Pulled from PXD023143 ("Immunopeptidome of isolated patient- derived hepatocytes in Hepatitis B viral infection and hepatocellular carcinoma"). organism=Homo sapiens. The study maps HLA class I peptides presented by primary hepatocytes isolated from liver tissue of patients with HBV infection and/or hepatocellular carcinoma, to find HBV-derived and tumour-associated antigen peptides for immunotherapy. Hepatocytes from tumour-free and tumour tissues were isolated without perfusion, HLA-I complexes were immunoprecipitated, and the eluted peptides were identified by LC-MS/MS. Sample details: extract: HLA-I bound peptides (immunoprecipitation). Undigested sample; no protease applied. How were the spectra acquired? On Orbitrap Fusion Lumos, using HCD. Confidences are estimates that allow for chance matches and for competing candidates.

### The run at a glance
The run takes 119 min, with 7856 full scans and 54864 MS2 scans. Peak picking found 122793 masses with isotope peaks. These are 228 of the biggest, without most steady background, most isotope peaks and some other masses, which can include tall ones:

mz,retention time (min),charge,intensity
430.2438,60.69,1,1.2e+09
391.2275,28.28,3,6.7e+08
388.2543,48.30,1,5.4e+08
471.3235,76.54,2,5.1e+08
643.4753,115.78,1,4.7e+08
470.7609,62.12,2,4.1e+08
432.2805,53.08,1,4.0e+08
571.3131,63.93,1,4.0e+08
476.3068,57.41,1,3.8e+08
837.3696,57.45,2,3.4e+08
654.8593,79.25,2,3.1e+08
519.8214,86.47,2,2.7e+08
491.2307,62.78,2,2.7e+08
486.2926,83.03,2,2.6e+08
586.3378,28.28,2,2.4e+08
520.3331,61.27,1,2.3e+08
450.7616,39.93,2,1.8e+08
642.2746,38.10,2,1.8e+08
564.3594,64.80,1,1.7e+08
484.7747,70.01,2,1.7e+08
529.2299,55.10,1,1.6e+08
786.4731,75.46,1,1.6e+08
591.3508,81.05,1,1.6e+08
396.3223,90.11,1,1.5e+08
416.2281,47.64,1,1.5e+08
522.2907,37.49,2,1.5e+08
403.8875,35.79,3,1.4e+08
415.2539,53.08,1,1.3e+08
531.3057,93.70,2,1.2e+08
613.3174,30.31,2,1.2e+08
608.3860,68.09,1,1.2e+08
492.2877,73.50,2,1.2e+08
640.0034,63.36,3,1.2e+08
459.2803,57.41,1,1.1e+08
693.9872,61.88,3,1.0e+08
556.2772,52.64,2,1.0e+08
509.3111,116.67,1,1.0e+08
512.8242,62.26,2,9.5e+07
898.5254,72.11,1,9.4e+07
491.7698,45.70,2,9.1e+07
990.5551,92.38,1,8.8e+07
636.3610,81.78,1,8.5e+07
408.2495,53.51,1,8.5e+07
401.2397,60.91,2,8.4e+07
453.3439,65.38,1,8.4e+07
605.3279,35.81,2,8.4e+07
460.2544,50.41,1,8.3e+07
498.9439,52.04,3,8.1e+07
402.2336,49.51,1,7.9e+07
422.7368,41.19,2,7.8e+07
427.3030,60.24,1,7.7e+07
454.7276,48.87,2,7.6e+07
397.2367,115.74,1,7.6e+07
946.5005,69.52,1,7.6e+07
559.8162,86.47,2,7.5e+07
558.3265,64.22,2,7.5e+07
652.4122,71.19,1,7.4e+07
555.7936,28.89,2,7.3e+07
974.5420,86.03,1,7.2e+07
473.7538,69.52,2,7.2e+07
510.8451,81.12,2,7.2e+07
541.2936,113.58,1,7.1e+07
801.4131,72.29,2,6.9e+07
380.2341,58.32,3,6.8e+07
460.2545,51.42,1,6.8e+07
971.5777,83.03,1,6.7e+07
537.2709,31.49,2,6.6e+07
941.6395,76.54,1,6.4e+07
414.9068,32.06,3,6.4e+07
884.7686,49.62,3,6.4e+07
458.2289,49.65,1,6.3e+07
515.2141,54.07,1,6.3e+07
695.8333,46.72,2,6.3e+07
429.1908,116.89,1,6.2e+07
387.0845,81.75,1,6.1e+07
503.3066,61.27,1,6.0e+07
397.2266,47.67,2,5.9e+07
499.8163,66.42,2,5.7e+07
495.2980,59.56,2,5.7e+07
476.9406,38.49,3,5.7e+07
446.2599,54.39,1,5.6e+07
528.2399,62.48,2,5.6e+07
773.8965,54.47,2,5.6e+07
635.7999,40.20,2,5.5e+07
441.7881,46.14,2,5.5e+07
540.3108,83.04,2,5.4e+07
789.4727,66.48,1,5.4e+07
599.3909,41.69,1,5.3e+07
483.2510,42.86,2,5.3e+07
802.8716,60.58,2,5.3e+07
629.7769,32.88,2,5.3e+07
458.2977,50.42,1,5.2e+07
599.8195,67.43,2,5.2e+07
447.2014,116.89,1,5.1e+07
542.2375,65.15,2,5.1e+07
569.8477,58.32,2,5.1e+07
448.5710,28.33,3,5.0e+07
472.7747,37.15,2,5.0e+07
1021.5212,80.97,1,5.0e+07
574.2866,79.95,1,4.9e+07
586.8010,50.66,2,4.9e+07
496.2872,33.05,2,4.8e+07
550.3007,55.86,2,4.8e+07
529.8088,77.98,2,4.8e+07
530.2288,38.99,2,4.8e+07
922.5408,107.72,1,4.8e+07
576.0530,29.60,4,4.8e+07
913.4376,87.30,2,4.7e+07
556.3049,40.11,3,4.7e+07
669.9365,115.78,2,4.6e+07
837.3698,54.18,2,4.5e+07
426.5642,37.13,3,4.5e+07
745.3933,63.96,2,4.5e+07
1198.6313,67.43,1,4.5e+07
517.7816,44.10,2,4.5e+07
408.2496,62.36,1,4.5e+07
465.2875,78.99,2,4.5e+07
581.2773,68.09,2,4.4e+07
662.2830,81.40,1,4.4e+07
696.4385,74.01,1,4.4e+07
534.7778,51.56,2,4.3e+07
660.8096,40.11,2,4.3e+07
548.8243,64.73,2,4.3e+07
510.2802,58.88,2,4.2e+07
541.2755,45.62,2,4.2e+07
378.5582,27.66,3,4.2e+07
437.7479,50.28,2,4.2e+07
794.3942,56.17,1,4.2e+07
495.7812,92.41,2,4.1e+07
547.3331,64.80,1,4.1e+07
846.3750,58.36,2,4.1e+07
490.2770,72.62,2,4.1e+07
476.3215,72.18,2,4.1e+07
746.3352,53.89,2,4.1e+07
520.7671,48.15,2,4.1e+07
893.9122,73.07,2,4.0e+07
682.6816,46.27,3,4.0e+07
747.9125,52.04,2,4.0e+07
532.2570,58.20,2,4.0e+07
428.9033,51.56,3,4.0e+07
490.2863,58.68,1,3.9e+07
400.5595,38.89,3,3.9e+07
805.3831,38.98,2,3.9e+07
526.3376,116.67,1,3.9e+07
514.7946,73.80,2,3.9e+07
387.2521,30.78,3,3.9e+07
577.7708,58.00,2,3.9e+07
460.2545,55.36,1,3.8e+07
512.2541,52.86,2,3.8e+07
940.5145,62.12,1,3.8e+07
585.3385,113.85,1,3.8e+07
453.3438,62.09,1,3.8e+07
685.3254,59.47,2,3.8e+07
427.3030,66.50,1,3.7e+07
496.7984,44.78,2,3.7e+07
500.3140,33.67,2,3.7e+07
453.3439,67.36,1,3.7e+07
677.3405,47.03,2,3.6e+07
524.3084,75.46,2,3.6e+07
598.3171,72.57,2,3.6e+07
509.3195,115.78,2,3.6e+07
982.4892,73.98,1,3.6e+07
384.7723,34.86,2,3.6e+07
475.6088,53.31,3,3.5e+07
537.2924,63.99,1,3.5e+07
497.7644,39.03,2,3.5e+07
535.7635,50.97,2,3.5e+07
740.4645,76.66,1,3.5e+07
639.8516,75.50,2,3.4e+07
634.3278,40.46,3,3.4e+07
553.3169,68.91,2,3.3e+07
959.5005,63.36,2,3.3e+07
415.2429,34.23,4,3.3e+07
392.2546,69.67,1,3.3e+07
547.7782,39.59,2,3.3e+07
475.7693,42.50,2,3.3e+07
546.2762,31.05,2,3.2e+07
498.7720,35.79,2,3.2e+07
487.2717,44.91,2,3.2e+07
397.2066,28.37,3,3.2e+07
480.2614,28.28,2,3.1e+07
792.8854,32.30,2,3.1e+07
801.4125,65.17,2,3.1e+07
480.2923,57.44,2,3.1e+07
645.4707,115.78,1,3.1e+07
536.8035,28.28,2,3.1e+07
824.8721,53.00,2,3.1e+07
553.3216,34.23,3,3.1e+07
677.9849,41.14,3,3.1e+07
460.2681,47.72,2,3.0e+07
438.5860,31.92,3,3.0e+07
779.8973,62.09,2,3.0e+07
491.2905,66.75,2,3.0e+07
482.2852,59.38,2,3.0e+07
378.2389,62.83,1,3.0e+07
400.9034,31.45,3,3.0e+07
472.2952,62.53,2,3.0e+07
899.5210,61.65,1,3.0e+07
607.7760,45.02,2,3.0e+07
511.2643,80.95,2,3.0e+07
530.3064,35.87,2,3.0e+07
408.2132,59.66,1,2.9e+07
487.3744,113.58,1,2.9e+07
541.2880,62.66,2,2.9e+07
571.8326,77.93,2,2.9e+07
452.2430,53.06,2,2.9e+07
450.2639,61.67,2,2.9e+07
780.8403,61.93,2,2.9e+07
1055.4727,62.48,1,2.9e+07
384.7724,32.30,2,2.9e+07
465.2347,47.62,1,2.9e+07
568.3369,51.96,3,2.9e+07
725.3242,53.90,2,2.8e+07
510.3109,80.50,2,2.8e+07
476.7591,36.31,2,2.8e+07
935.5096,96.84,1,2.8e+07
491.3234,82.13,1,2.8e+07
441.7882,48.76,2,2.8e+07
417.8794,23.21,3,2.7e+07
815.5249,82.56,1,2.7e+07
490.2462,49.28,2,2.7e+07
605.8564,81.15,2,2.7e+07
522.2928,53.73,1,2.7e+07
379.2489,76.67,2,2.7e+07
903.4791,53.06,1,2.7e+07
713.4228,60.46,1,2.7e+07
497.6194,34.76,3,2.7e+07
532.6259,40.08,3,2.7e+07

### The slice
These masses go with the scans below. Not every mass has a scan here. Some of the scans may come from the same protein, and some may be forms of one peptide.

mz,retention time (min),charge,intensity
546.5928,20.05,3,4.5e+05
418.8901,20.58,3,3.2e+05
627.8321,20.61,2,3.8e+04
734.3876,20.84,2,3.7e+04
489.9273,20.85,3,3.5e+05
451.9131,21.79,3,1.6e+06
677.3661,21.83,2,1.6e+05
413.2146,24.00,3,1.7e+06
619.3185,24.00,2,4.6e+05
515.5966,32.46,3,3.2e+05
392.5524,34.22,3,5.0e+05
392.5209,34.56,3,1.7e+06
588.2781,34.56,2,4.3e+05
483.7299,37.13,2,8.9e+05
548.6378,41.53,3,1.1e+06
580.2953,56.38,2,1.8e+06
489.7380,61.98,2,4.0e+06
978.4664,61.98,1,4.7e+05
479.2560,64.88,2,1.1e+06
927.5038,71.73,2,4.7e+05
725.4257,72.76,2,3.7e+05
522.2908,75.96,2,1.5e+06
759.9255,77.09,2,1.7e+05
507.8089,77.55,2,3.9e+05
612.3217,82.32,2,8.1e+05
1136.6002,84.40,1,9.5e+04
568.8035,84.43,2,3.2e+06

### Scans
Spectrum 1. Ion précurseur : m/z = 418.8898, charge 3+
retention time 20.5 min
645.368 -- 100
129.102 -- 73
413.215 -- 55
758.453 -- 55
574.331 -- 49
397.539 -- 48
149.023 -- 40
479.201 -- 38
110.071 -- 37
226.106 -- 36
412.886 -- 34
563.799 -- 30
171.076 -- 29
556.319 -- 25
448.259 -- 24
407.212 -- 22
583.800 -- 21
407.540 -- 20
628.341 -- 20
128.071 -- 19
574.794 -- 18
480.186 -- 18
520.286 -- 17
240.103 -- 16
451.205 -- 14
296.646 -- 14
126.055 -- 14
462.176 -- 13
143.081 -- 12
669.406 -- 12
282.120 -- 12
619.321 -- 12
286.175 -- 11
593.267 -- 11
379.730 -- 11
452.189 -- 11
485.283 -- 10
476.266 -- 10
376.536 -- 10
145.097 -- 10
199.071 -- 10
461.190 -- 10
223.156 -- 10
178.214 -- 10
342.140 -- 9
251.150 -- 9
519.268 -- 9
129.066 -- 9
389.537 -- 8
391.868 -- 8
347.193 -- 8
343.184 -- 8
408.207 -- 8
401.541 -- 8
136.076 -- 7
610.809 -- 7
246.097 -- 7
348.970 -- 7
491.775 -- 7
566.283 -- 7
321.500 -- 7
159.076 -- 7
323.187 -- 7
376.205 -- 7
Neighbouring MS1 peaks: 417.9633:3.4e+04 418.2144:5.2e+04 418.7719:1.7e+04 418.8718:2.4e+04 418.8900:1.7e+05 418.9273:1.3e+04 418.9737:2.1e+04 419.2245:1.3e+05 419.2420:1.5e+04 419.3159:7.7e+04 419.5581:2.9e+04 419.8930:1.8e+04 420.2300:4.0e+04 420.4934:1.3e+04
Putative peptide: QSGSHLAAREKA (99%)
Source protein: Catalase (CAT, P04040)
Matched peaks: H immonium = 110.071 | int. AA = 143.081 | b2-NH3 = 199.071 | int. HL-CO = 223.156 | b5-H2O^2 = 240.103 | int. HL = 251.150 | int. GSH = 282.120 | b6-H2O^2 = 296.646 | y6^2 = 323.187 | b4-H2O = 342.140 | y3 = 347.193 | y11^3 = 376.205 | y7^2 = 379.730 | precursor-H2O^3 = 412.886 | precursor-NH3^3 = 413.215 | y8^2 = 448.259 | b5-H2O = 479.201 | b5-NH3 = 480.186 | y4-H2O = 485.283 | y9^2 = 491.775 | y10^2 = 520.286 | y5-H2O = 556.319 | y11^2 = 563.799 | y5 = 574.331 | b11-NH3^2 = 574.794 | b6-NH3 = 593.267 | y6-NH3 = 628.341 | y6 = 645.368 | y7 = 758.453

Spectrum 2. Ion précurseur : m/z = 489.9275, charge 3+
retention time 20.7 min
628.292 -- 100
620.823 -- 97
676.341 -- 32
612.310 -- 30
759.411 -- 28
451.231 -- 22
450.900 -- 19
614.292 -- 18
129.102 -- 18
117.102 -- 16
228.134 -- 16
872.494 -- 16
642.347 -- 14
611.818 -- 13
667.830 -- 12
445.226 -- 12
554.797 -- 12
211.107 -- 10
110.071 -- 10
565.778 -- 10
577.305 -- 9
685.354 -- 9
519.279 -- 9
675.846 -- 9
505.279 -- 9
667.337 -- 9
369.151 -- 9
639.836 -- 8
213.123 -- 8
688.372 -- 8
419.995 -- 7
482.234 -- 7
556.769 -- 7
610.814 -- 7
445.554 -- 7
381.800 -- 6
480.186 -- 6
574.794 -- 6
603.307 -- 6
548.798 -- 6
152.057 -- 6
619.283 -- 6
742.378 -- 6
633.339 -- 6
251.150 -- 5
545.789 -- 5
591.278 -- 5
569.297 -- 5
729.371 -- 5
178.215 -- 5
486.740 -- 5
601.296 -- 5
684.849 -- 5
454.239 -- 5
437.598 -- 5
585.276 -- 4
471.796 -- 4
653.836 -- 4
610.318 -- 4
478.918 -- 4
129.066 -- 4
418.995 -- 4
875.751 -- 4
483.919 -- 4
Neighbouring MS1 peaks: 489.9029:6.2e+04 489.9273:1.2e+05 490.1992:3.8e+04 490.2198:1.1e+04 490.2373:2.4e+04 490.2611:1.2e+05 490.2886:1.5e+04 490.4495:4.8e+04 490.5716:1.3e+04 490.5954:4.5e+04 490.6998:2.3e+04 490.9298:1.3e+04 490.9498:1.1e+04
Putative peptide: VQSGSHLAAREKAN (99%)
Source protein: Catalase (CAT, P04040)
Matched peaks: H immonium = 110.071 | b2-NH3 = 211.107 | b2 = 228.134 | int. SGSH = 369.151 | precursor-H2O^3 = 483.919 | y9^2 = 505.279 | y10^2 = 548.798 | y11^2 = 577.305 | y12-H2O^2 = 611.818 | y12-NH3^2 = 612.310 | y12^2 = 620.823 | y13-H2O^2 = 675.846 | y13-NH3^2 = 676.341 | y13^2 = 684.849 | y6 = 688.372 | y7-NH3 = 742.378 | y7 = 759.411 | y8 = 872.494

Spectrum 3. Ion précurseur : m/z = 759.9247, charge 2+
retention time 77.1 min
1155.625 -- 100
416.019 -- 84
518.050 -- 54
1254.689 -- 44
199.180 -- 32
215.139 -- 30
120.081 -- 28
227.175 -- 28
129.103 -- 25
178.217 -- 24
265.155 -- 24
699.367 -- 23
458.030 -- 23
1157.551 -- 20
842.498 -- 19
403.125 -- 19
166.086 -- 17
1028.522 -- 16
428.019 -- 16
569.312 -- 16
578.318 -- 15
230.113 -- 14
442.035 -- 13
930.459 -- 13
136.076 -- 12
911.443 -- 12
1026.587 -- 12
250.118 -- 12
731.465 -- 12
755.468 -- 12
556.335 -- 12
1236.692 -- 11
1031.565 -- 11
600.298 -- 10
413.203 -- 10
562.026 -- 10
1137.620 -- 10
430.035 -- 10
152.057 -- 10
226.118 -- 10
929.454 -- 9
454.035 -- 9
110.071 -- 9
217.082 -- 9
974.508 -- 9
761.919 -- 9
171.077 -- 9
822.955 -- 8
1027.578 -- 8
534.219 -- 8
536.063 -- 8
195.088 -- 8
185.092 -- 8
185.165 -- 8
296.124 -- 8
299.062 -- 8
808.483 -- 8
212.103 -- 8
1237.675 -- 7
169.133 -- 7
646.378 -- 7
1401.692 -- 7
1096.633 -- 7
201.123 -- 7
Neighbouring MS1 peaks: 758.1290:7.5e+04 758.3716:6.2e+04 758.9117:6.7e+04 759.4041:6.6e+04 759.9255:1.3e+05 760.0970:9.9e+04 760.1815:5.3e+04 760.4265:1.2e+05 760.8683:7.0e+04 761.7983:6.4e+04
Putative peptide: LLDTLKASPSEVVF (99%)
Source protein: Bifunctional epoxide hydrolase 2 (EPHX2, P34913)
Matched peaks: F immonium = 120.081 | y1 = 166.086 | a2 = 199.180 | b2 = 227.175 | y2 = 265.155 | int. PSEV = 413.203 | b5 = 556.335 | b11-H2O^2 = 569.312 | b11^2 = 578.318 | b7 = 755.468 | b8 = 842.498 | b10 = 1026.587 | b11-H2O = 1137.620 | b11 = 1155.625 | b12-H2O = 1236.692 | b12-NH3 = 1237.675 | b12 = 1254.689

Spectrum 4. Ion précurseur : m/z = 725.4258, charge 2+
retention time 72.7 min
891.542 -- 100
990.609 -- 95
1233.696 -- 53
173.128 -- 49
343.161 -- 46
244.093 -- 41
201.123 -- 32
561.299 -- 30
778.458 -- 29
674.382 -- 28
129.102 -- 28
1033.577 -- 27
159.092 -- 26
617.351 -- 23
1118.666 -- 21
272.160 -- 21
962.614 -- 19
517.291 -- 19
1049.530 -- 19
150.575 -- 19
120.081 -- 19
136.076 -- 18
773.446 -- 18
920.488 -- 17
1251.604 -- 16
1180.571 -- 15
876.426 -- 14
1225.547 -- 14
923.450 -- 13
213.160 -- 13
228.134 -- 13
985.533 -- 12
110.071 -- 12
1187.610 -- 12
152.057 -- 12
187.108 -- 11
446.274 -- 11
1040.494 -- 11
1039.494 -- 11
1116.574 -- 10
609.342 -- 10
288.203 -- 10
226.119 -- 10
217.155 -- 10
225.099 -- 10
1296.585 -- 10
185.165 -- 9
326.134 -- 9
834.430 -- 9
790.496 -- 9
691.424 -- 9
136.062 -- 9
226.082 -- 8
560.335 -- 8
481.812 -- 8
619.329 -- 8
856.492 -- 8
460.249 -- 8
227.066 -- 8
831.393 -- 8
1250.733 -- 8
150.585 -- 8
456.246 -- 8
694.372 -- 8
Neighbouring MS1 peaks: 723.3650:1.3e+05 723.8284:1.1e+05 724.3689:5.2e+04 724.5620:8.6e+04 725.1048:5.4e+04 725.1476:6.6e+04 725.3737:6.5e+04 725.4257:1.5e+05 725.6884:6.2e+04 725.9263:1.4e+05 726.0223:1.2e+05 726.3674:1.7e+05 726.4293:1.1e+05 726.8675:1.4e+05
Putative peptide: TVGPRGPLLVQDVV (90%)
Source protein: Catalase (CAT, P04040)
Matched peaks: a2 = 173.128 | b2 = 201.123 | y2 = 217.155 | int. VQD = 343.161 | b9^2 = 446.274 | int. LVQD = 456.246 | b12^2 = 617.351 | b8 = 778.458 | b9 = 891.542 | a10 = 962.614 | b10 = 990.609 | b11 = 1118.666 | b12 = 1233.696

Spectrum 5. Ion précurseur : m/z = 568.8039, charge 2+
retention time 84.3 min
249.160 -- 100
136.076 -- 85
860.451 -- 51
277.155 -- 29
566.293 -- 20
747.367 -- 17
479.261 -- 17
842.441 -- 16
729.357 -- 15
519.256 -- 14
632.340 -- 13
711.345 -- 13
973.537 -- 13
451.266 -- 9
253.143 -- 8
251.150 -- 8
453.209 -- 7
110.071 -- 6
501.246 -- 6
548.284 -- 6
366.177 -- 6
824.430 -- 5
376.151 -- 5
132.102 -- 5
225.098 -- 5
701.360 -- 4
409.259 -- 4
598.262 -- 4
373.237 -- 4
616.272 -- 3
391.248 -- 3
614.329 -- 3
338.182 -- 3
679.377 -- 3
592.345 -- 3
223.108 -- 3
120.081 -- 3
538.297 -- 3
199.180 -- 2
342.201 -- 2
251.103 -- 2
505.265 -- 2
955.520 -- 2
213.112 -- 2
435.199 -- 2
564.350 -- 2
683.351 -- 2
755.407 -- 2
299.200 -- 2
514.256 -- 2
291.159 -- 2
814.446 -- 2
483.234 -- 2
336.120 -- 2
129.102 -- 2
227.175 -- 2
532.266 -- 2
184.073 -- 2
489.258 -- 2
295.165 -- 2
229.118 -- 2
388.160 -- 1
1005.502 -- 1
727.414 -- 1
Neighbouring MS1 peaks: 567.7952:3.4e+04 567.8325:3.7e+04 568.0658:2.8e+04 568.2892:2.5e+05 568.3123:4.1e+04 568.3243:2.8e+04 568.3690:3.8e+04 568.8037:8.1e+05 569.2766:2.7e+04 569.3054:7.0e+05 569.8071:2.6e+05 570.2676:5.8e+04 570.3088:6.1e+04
Putative peptide: YLLDLHSYL (99%)
Source protein: E3 ubiquitin-protein ligase MARCHF6 (MARCHF6, O60337)
Matched peaks: H immonium = 110.071 | y1 = 132.102 | Y immonium = 136.076 | int. LL-CO = 199.180 | int. SY-CO = 223.108 | int. HS = 225.098 | int. LL = 227.175 | int. LD = 229.118 | a2 = 249.160 | int. SY = 251.103 | int. LH = 251.150 | b2 = 277.155 | y2 = 295.165 | int. LHS = 338.182 | int. LLD = 342.201 | int. DLH = 366.177 | int. HSY = 388.160 | int. DLHS = 453.209 | int. LDLH = 479.261 | y4-H2O = 501.246 | b4 = 505.265 | y4 = 519.256 | y5-H2O = 614.329 | y5 = 632.340 | a6 = 727.414 | y6-H2O = 729.357 | y6 = 747.367 | b6 = 755.407 | a7 = 814.446 | b7-H2O = 824.430 | b7 = 842.441 | y7 = 860.451 | y8-H2O = 955.520 | y8 = 973.537 | b8 = 1005.502

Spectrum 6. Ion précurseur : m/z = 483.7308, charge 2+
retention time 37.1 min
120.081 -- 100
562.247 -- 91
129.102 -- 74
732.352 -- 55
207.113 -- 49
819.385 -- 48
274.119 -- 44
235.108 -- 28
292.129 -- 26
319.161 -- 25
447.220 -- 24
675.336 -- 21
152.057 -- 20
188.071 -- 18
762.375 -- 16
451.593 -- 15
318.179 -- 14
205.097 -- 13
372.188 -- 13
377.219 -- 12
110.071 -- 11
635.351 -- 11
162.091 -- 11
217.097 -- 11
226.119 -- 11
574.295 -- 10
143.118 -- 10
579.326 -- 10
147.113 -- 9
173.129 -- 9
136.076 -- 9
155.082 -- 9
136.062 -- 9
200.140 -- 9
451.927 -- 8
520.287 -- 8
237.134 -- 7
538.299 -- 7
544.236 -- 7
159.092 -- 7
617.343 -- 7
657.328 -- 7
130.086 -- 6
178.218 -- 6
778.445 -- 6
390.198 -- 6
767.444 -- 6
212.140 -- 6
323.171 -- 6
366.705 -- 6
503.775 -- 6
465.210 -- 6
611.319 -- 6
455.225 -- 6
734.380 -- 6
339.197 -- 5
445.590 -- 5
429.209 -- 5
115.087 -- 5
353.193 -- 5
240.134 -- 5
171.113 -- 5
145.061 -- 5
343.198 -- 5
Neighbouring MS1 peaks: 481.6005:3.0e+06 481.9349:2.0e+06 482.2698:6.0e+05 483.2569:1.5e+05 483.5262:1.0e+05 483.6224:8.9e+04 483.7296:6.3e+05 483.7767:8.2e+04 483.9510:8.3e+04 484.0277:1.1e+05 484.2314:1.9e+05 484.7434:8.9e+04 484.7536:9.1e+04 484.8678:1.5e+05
Putative peptide: FSGLDGAKGD (99%)
Source protein: Collagen alpha-1(I) chain (COL1A1, P02452)
Matched peaks: F immonium = 120.081 | int. GL-CO = 143.118 | int. SG = 145.061 | int. GL = 171.113 | int. AK = 200.140 | a2 = 207.113 | b2-H2O = 217.097 | b2 = 235.108 | b3-H2O = 274.119 | b3 = 292.129 | y3 = 319.161 | y4-H2O = 372.188 | y4 = 390.198 | y5-H2O = 429.209 | y5 = 447.220 | y6-H2O = 544.236 | y6 = 562.247 | y7 = 675.336 | y8 = 732.352 | y9 = 819.385

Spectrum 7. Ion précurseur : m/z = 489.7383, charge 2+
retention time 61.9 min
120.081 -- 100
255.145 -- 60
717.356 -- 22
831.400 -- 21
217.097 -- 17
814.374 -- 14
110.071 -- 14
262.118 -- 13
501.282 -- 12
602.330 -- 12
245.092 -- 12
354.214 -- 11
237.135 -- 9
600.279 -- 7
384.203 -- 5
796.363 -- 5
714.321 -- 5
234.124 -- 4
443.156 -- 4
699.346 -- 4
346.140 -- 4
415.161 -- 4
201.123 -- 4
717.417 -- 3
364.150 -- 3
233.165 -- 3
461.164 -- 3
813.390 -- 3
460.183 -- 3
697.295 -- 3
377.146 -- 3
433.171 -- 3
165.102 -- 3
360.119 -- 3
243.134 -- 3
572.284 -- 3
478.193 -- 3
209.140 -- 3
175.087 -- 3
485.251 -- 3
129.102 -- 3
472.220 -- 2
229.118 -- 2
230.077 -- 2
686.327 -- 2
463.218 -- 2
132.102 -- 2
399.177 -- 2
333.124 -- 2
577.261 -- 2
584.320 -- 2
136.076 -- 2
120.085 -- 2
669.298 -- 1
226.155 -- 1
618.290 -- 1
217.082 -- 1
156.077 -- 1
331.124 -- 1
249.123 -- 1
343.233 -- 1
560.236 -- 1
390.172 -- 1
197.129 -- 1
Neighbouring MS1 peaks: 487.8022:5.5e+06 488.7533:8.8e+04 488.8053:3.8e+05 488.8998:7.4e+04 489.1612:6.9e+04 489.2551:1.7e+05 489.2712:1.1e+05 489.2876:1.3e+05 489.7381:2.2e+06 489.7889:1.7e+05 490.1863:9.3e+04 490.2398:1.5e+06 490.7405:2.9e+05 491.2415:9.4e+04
Putative peptide: FNDTFVHV (99%)
Source protein: Small ribosomal subunit protein uS11 (RPS14, P62263)
Matched peaks: H immonium = 110.071 | F immonium = 120.081 | int. DT = 217.082 | int. ND = 230.077 | a2 = 234.124 | y2-H2O = 237.135 | b2-NH3 = 245.092 | int. TF = 249.123 | y2 = 255.145 | b2 = 262.118 | int. NDT = 331.124 | int. DTF-H2O = 346.140 | y3 = 354.214 | b3-NH3 = 360.119 | int. DTF = 364.150 | b3 = 377.146 | int. FVH = 384.203 | b4-H2O = 460.183 | b4-NH3 = 461.164 | int. DTFV = 463.218 | b4 = 478.193 | int. TFVH = 485.251 | y4 = 501.282 | y5-H2O = 584.320 | y5 = 602.330 | y6-H2O = 699.346 | y6 = 717.356 | y7-H2O = 813.390 | y7-NH3 = 814.374 | y7 = 831.400

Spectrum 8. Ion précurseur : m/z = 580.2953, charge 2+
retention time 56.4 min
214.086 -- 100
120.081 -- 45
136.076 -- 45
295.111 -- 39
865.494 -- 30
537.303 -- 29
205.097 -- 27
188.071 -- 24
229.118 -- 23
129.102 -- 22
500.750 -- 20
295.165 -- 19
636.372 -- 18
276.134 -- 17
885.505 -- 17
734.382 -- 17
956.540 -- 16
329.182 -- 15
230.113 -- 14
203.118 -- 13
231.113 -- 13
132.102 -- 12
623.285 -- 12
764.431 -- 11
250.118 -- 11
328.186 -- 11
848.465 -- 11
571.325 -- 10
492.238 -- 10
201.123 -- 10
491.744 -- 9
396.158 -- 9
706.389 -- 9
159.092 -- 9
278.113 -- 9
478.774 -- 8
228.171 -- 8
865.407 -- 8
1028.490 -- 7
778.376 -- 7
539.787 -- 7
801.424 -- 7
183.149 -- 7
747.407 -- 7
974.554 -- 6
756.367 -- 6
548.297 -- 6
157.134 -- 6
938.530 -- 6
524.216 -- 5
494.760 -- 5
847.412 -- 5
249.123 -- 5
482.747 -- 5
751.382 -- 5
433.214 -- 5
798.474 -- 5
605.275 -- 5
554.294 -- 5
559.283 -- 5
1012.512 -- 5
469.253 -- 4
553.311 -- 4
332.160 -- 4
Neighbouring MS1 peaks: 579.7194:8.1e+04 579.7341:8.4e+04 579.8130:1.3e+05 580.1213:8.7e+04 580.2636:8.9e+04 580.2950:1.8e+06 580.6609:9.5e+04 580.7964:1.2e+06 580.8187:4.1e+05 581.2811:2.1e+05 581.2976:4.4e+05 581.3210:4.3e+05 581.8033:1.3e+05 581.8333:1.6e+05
Putative peptide: FM[Oxidation]TQVKNYL (99%)
Source protein: Ras and Rab interactor 2 (RIN2, Q8WYP3)
Matched peaks: F immonium = 120.081 | y1 = 132.102 | Y immonium = 136.076 | b2-CH4SO = 231.113 | b2 = 295.111 | y2 = 295.165 | int. TQV = 329.182 | b3-CH4SO = 332.160 | b3 = 396.158 | b7^2 = 433.214 | b4 = 524.216 | y4 = 537.303 | precursor-CH4SO^2 = 548.297 | b5-CH4SO = 559.283 | b5-H2O = 605.275 | b5 = 623.285 | y5 = 636.372 | y6-NH3 = 747.407 | b6 = 751.382 | y6 = 764.431 | b7-CH4SO = 801.424 | b7-H2O = 847.412 | y8 = 1012.512 | b8 = 1028.490

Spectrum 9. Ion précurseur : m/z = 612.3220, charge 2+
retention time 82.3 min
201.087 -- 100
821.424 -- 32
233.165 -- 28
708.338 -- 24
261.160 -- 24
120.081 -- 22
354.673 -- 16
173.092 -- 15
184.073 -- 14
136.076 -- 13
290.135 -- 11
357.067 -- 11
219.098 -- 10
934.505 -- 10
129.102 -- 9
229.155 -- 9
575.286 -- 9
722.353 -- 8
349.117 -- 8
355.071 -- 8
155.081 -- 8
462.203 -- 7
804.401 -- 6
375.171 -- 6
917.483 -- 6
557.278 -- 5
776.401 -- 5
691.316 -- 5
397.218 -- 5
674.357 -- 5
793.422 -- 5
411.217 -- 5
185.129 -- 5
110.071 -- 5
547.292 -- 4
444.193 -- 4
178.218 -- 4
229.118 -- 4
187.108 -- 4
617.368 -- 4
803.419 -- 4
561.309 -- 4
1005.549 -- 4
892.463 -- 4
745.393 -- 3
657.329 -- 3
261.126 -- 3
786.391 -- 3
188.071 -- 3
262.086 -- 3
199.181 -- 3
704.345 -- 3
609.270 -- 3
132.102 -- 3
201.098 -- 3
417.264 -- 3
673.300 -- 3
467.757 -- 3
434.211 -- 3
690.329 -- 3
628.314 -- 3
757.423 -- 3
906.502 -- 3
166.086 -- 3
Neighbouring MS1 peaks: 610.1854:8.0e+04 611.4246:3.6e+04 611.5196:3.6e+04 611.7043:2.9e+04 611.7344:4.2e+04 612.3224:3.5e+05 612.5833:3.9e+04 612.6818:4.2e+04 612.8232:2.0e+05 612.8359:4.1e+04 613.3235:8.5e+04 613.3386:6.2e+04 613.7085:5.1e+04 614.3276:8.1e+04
Putative peptide: FLVSNM[Oxidation]LLAEA (99%)
Source protein: Phosphoinositide-3-kinase-interacting protein 1 (PIK3IP1, Q96FE7)
Matched peaks: F immonium = 120.081 | int. LA = 185.129 | int. VS = 187.108 | y2-H2O = 201.087 | y2 = 219.098 | a2 = 233.165 | int. M[Oxidation]L = 261.126 | b2 = 261.160 | int. NM[Oxidation] = 262.086 | y3 = 290.135 | int. SNM[Oxidation] = 349.117 | int. NM[Oxidation]L = 375.171 | int. SNM[Oxidation]L = 462.203 | b5 = 561.309 | b6-H2O = 690.329 | b6-NH3 = 691.316 | b6 = 708.338 | b7-CH4SO = 757.423 | b7-H2O = 803.419 | b7-NH3 = 804.401 | b7 = 821.424 | b8-NH3 = 917.483 | b8 = 934.505 | b9 = 1005.549

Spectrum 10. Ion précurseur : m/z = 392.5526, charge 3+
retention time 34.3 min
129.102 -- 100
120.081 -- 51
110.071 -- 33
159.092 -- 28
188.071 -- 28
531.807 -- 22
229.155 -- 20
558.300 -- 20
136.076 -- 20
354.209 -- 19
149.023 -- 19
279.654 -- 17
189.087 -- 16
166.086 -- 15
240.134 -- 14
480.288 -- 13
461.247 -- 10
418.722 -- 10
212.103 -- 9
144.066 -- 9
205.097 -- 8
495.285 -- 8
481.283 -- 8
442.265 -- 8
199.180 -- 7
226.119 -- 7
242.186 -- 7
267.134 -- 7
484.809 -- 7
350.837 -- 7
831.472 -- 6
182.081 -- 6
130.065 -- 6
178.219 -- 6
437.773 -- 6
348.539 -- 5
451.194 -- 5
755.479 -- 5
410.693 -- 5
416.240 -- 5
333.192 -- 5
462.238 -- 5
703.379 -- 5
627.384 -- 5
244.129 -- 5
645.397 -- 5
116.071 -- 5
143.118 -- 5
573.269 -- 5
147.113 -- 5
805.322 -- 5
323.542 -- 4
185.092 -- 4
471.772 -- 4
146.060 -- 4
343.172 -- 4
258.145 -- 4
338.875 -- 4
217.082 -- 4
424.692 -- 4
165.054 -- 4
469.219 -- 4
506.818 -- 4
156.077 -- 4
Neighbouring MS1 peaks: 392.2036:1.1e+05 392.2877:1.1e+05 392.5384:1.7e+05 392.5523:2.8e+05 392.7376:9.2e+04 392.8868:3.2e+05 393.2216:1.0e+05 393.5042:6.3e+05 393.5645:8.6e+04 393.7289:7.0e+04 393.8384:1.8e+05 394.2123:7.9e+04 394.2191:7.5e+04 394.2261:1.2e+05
Putative peptide: DTKKLQEKW (90%)
Source protein: Dystonin (DST, Q03001)
Matched peaks: W immonium = 159.092 | a2 = 189.087 | y1 = 205.097 | b2 = 217.082 | y2 = 333.192 | y8^3 = 354.209 | y6^2 = 416.240 | y3 = 462.238 | y7-NH3^2 = 471.772 | y7^2 = 480.288 | y4-NH3 = 573.269 | y5 = 703.379 | y6 = 831.472

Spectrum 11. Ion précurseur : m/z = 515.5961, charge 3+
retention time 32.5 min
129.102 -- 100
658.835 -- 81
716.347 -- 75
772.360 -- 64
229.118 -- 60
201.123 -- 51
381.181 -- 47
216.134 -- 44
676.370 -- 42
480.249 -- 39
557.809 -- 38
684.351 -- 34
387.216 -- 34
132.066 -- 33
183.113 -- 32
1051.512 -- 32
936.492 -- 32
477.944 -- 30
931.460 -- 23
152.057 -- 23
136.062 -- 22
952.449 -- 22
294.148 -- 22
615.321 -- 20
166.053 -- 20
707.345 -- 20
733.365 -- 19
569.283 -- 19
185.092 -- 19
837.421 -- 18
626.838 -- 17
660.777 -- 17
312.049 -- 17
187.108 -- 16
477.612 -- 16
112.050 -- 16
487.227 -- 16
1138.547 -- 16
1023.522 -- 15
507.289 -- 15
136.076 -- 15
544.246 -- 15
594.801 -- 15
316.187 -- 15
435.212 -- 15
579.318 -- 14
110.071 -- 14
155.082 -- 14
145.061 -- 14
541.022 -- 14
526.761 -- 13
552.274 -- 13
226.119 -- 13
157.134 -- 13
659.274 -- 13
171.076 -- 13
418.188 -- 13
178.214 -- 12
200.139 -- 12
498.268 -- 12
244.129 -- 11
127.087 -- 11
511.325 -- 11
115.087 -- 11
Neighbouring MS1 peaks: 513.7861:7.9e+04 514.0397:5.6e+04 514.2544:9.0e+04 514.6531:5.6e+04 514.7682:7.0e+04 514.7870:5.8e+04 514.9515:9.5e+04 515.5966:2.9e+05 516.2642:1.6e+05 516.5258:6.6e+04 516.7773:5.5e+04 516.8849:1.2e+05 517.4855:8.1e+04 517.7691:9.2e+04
Putative peptide: LDSDARNPPVVSKM[Oxidation] (99%)
Source protein: Bifunctional epoxide hydrolase 2 (EPHX2, P34913)
Matched peaks: y1 = 166.053 | int. VS = 187.108 | a2 = 201.123 | int. SK = 216.134 | b2 = 229.118 | y2 = 294.148 | y3 = 381.181 | y7^2 = 387.216 | b8^2 = 435.212 | y4 = 480.249 | int. PVVSK = 511.325 | y10^2 = 557.809 | y5 = 579.318 | y11^2 = 615.321 | y12-CH4SO^2 = 626.838 | y12^2 = 658.835 | y6 = 676.370 | y13-CH4SO^2 = 684.351 | y13-H2O^2 = 707.345 | y13^2 = 716.347 | b7 = 772.360

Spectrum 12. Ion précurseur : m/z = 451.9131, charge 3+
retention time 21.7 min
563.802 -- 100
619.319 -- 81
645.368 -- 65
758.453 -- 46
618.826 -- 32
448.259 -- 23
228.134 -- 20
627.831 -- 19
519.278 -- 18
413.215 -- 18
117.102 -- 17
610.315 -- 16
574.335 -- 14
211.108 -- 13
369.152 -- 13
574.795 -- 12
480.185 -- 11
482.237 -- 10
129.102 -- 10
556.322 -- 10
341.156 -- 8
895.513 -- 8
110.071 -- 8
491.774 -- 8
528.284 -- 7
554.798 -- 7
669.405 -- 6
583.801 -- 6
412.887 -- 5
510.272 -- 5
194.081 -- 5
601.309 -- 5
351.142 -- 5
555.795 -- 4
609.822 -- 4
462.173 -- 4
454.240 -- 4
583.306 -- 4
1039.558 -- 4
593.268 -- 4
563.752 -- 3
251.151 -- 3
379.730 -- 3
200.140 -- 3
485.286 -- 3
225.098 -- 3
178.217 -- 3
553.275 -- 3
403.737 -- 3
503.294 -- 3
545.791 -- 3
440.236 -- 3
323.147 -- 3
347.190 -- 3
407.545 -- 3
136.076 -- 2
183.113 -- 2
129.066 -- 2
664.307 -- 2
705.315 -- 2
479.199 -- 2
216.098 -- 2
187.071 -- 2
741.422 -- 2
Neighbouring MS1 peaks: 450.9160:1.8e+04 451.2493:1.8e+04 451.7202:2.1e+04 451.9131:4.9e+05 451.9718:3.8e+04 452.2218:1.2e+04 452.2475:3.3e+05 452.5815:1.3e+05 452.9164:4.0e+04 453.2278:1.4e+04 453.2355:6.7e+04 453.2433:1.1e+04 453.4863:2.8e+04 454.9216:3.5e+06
Compared with scan 1, this peptide measures about 99.07 Da heavier. Recurring here: that scan's y3, y5, y6, y7, y7^2, y8^2, y9^2 and y11^2.
Putative peptide: VQSGSHLAAREKA (99%)
Source protein: Catalase (CAT, P04040)
Matched peaks: H immonium = 110.071 | a2 = 200.140 | b2-NH3 = 211.108 | int. QS = 216.098 | int. SH = 225.098 | b2 = 228.134 | int. HL = 251.151 | y3 = 347.190 | int. SGSH = 369.152 | y7^2 = 379.730 | y8^2 = 448.259 | y4-H2O = 485.286 | y9^2 = 491.774 | y4 = 503.294 | y11-H2O^2 = 554.798 | y5-H2O = 556.322 | y11^2 = 563.802 | y5 = 574.335 | y12-H2O^2 = 618.826 | y12-NH3^2 = 619.319 | y12^2 = 627.831 | y6 = 645.368 | y7-NH3 = 741.422 | y7 = 758.453 | y8 = 895.513 | y10 = 1039.558

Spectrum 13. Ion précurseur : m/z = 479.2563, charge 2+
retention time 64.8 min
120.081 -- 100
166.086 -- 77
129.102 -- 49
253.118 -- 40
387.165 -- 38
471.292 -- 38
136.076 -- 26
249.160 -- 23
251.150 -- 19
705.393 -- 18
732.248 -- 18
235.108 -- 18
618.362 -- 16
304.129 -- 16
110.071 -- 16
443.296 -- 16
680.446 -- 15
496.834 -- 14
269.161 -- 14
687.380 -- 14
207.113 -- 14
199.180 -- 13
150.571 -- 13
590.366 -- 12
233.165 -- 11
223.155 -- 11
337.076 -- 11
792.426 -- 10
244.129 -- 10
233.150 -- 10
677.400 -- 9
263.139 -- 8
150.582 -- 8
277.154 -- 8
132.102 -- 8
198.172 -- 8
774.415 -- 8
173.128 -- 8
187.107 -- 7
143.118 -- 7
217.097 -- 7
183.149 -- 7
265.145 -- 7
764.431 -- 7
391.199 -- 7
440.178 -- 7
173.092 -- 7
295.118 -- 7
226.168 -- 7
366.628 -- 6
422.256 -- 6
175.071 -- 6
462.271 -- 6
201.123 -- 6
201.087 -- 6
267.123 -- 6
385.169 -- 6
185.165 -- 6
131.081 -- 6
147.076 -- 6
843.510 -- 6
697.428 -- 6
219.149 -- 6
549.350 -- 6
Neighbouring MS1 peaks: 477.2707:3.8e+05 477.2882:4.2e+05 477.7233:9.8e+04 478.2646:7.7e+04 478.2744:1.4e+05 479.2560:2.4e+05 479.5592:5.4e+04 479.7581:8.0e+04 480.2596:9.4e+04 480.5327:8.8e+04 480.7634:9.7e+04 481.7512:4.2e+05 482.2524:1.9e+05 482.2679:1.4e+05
Putative peptide: KVSGVFSSF (99%)
Source protein: Ras and Rab interactor 2 (RIN2, Q8WYP3)
Matched peaks: F immonium = 120.081 | y1 = 166.086 | y2-H2O = 235.108 | int. VSG = 244.129 | y2 = 253.118 | int. SGVF = 391.199 | a5 = 443.296 | b5 = 471.292 | a6 = 590.366 | b6 = 618.362 | a7 = 677.400 | b7-H2O = 687.380 | b7 = 705.393 | a8 = 764.431 | b8-H2O = 774.415 | b8 = 792.426

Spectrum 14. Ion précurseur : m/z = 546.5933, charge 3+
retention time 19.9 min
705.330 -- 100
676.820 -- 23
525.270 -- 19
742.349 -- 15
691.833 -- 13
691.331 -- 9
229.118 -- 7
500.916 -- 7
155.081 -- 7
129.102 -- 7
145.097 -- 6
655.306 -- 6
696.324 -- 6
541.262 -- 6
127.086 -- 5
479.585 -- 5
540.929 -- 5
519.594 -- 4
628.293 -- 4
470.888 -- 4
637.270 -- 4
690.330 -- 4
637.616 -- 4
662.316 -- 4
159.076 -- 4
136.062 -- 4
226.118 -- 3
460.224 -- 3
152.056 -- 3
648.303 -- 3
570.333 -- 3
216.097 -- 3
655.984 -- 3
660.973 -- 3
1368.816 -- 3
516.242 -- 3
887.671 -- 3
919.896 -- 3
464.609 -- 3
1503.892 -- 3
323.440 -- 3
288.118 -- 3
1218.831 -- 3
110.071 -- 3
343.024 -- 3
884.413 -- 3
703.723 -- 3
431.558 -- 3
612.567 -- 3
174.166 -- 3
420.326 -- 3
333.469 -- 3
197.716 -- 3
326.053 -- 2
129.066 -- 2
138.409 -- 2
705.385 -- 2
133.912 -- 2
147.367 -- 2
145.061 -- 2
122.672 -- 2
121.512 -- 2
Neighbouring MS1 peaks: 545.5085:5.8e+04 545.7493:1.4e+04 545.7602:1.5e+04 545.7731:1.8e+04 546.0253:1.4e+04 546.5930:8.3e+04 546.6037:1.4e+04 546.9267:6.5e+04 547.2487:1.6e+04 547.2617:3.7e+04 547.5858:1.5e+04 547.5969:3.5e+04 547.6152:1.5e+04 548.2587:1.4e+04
Putative peptide: no peptide assigned

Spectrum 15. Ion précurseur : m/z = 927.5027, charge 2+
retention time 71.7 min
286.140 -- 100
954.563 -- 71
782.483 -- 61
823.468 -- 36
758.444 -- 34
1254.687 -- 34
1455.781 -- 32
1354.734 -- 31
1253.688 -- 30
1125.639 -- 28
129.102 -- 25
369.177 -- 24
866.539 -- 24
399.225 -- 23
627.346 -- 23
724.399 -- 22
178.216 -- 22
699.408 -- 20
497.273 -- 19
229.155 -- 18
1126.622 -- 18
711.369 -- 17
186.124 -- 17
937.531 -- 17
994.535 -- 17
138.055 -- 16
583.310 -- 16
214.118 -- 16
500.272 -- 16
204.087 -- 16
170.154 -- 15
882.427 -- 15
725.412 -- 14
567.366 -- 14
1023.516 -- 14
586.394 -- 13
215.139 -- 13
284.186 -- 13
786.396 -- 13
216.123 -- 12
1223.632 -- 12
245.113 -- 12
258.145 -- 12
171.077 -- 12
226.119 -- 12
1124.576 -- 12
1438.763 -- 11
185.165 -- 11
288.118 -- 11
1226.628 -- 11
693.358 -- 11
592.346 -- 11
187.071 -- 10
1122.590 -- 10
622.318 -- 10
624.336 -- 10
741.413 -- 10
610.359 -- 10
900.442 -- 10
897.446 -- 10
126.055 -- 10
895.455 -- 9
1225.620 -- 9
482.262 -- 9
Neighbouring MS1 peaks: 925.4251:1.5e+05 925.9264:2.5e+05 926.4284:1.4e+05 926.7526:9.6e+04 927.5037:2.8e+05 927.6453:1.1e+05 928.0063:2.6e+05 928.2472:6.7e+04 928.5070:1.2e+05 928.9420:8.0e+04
Putative peptide: ADVLTTGAGNPVGDKLNVI (99%)
Source protein: Catalase (CAT, P04040)
Matched peaks: int. NV-CO = 186.124 | b2 = 187.071 | int. NV = 214.118 | int. LT = 215.139 | a3 = 258.145 | b3 = 286.140 | int. PVGD = 369.177 | b4 = 399.225 | b5-H2O = 482.262 | int. PVGDK = 497.273 | b5 = 500.272 | b6-H2O = 583.310 | y5 = 586.394 | int. PVGDKL = 610.359 | y13^2 = 627.346 | b8-H2O = 711.369 | y7-NH3 = 741.413 | y7 = 758.444 | b9 = 786.396 | b10-H2O = 882.427 | b10 = 900.442 | y9-NH3 = 937.531 | y9 = 954.563 | y13 = 1253.688 | y13+i = 1254.687 | y14 = 1354.734 | y15-NH3 = 1438.763 | y15 = 1455.781

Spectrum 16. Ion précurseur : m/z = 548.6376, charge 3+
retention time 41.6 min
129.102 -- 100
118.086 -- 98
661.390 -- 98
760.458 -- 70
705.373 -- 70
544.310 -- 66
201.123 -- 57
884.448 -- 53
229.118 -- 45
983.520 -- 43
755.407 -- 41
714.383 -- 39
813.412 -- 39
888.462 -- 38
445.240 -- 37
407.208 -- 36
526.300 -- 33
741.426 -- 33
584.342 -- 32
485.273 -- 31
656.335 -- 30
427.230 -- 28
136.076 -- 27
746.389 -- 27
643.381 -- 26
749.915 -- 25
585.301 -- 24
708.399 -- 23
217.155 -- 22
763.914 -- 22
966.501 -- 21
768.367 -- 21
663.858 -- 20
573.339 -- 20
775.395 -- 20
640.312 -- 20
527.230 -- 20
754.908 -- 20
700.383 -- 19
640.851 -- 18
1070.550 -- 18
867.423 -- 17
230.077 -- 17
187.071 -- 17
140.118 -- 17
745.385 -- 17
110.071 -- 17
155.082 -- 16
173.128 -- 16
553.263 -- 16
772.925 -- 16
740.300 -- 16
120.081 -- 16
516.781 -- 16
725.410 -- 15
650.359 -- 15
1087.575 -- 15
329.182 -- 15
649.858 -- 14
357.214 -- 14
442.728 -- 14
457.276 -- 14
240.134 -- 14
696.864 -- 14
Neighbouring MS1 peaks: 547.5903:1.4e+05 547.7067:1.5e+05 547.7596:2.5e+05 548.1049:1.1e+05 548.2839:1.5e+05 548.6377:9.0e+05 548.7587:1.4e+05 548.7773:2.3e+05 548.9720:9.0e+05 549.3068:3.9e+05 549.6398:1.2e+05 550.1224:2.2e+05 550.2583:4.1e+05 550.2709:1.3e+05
Putative peptide: VEKQVNDAVSKGATVV (99%)
Source protein: Succinate-semialdehyde dehydrogenase, mitochondrial (ALDH5A1, P51649)
Matched peaks: y1 = 118.086 | int. DA = 187.071 | a2 = 201.123 | y2 = 217.155 | b2 = 229.118 | int. ND = 230.077 | int. GATV = 329.182 | b3 = 357.214 | b7^2 = 407.208 | b8^2 = 442.728 | a4 = 457.276 | b4 = 485.273 | b5 = 584.342 | y7-H2O = 643.381 | y7 = 661.390 | b13^2 = 663.858 | b14-H2O^2 = 705.373 | y14^2 = 708.399 | b14^2 = 714.383 | b15-H2O^2 = 754.908 | b15-NH3^2 = 755.407 | y8 = 760.458 | b15^2 = 763.914 | y15^2 = 772.925 | b7 = 813.412 | b8-NH3 = 867.423 | b8 = 884.448 | b9 = 983.520 | b10 = 1070.550

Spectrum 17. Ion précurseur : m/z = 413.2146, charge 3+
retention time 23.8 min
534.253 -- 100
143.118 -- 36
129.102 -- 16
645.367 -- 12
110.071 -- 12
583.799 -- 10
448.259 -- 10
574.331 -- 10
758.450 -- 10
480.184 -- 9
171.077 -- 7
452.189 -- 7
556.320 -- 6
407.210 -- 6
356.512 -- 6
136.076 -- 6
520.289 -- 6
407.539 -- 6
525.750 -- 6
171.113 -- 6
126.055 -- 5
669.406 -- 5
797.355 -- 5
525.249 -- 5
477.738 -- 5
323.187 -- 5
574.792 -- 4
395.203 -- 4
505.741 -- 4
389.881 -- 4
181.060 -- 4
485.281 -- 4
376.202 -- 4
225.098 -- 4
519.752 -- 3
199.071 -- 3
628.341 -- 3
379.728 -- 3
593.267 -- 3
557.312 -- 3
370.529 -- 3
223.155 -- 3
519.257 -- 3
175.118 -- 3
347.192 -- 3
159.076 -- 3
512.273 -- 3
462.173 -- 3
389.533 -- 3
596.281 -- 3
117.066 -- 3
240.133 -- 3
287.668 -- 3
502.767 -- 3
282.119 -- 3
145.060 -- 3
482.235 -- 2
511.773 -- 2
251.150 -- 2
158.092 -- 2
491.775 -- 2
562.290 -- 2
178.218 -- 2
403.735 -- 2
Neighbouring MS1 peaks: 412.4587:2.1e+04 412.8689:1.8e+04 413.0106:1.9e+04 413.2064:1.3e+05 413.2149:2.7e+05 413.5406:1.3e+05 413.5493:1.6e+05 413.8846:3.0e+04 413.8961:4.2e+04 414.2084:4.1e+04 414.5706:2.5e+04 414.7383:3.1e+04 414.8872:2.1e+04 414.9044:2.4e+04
Against scan 1, the neutral mass is about 17.03 Da lighter. The peaks in common include scan 1's y6, y6^2, y7, y7^2, y8^2, y9^2, y10^2 and y11^3.
Putative peptide: [Gln->pyro-Glu]-QSGSHLAAREKA (99%)
Source protein: Catalase (CAT, P04040)
Matched peaks: H immonium = 110.071 | a2 = 171.077 | b2-H2O = 181.060 | b2 = 199.071 | int. GSH = 282.119 | y5^2 = 287.668 | y6^2 = 323.187 | y3 = 347.192 | y11^3 = 376.202 | y7^2 = 379.728 | int. GSHL = 395.203 | precursor-H2O^3 = 407.210 | precursor-NH3^3 = 407.539 | y8^2 = 448.259 | a5 = 452.189 | b5-H2O = 462.173 | b5 = 480.184 | y4-H2O = 485.281 | y9^2 = 491.775 | y10-NH3^2 = 511.773 | y10-NH3^2+i = 512.273 | y10^2 = 520.289 | y5-H2O = 556.320 | y5 = 574.331 | b11^2 = 574.792 | b6 = 593.267 | y6-NH3 = 628.341 | y6 = 645.367 | y7 = 758.450

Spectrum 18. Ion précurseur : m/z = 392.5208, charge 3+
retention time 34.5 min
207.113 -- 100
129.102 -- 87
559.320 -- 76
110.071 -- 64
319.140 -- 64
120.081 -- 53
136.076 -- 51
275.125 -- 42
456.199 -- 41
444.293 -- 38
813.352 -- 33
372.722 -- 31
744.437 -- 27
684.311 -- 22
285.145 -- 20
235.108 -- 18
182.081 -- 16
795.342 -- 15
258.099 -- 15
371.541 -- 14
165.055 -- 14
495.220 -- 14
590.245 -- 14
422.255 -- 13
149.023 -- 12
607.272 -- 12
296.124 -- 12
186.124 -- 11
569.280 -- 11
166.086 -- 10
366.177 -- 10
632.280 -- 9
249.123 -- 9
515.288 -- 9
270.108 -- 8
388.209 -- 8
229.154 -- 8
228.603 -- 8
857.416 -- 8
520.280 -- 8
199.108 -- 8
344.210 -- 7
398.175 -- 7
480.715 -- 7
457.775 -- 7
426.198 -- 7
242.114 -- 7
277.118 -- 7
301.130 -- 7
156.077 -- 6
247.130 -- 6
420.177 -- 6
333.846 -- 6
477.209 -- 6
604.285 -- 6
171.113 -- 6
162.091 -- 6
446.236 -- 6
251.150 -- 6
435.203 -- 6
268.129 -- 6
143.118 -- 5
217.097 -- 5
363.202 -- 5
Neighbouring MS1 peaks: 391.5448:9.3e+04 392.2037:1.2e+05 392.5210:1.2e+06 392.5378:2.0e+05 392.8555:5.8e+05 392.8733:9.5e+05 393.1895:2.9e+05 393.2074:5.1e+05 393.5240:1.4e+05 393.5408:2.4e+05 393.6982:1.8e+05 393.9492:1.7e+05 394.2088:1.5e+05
Putative peptide: KSFEDIHHY (99%)
Source protein: GTPase KRas (KRAS, P01116)
Matched peaks: H immonium = 110.071 | F immonium = 120.081 | Y immonium = 136.076 | y1 = 182.081 | b2-NH3 = 199.108 | y3^2 = 228.603 | y4^2 = 285.145 | y2-H2O = 301.130 | y2 = 319.140 | b3 = 363.202 | int. DIH = 366.177 | int. IHH = 388.209 | y6-H2O^2 = 398.175 | y3 = 456.199 | y7^2 = 480.715 | int. EDIH = 495.220 | y4 = 569.280 | b5-NH3 = 590.245 | b5 = 607.272 | y5 = 684.311 | y6-H2O = 795.342 | y6 = 813.352 | b7 = 857.416

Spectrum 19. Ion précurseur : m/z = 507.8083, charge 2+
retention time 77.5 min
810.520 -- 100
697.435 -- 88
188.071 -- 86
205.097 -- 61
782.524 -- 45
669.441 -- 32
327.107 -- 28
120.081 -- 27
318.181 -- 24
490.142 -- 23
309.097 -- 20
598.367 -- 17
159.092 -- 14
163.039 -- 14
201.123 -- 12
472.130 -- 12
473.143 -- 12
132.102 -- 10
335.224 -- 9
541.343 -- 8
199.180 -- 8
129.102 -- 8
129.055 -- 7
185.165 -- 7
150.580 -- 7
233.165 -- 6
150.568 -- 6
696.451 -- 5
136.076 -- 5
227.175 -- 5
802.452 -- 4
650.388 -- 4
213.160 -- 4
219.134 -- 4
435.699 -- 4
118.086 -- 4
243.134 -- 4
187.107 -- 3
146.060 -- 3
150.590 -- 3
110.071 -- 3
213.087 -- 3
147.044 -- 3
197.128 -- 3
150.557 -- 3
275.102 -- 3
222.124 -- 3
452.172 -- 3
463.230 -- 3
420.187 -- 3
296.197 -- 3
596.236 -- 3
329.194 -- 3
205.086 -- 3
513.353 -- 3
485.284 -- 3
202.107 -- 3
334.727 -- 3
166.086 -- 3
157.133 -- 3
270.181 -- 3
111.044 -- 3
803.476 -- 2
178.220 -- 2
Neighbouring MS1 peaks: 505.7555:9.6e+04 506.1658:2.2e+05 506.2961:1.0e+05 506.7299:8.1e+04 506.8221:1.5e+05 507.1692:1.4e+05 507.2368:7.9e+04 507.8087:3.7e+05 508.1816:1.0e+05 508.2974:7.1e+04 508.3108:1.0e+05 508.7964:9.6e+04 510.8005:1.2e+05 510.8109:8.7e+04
Putative peptide: TARLVGVLW (99%)
Source protein: TM2 domain-containing protein 1 (TM2D1, Q9BX74)
Matched peaks: W immonium = 159.092 | y1 = 205.097 | int. LVG = 270.181 | y2 = 318.181 | b3 = 329.194 | a5 = 513.353 | b5 = 541.343 | b6 = 598.367 | a7 = 669.441 | b7 = 697.435 | a8 = 782.524 | b8 = 810.520

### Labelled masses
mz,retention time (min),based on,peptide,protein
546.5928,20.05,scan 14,no label,-
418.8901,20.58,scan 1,QSGSHLAAREKA,CAT
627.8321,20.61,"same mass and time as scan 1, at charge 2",QSGSHLAAREKA,CAT
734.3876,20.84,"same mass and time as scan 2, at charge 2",VQSGSHLAAREKAN,CAT
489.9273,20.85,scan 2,VQSGSHLAAREKAN,CAT
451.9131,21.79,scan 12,VQSGSHLAAREKA,CAT
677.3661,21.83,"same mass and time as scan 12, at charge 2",VQSGSHLAAREKA,CAT
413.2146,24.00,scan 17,[Gln->pyro-Glu]-QSGSHLAAREKA,CAT
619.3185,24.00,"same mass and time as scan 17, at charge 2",[Gln->pyro-Glu]-QSGSHLAAREKA,CAT
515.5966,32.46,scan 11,LDSDARNPPVVSKM[Oxidation],EPHX2
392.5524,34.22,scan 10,DTKKLQEKW,DST
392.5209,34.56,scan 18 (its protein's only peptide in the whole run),KSFEDIHHY,KRAS (rests on one peptide)
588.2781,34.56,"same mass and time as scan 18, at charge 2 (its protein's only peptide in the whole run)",KSFEDIHHY,KRAS (rests on one peptide)
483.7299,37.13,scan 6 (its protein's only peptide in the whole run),FSGLDGAKGD,COL1A1 (rests on one peptide)
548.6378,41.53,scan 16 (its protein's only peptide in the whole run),VEKQVNDAVSKGATVV,ALDH5A1 (rests on one peptide)
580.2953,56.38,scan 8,FM[Oxidation]TQVKNYL,RIN2
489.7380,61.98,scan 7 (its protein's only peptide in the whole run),FNDTFVHV,RPS14 (rests on one peptide)
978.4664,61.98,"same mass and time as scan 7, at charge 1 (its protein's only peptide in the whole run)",FNDTFVHV,RPS14 (rests on one peptide)
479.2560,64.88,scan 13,KVSGVFSSF,RIN2
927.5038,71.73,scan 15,ADVLTTGAGNPVGDKLNVI,CAT
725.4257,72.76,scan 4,TVGPRGPLLVQDVV,CAT
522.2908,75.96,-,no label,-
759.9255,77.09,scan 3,LLDTLKASPSEVVF,EPHX2
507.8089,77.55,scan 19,TARLVGVLW,TM2D1
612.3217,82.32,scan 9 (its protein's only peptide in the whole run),FLVSNM[Oxidation]LLAEA,PIK3IP1 (rests on one peptide)
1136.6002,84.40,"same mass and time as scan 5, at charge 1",YLLDLHSYL,MARCHF6
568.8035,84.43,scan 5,YLLDLHSYL,MARCHF6

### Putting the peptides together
- Scans 1, 2, 4, 12, 15 and 17: 5 peptides of Catalase (CAT, P04040). These scans cover residues 24-56 and 513-526 of its 527 residues.
- Scans 3 and 11: 2 peptides of Bifunctional epoxide hydrolase 2 (EPHX2, P34913). These scans cover residues 169-182 and 542-555 of its 555 residues.
- Scans 8 and 13: 2 peptides of Ras and Rab interactor 2 (RIN2, Q8WYP3). These scans cover residues 499-507 and 560-568 of its 895 residues.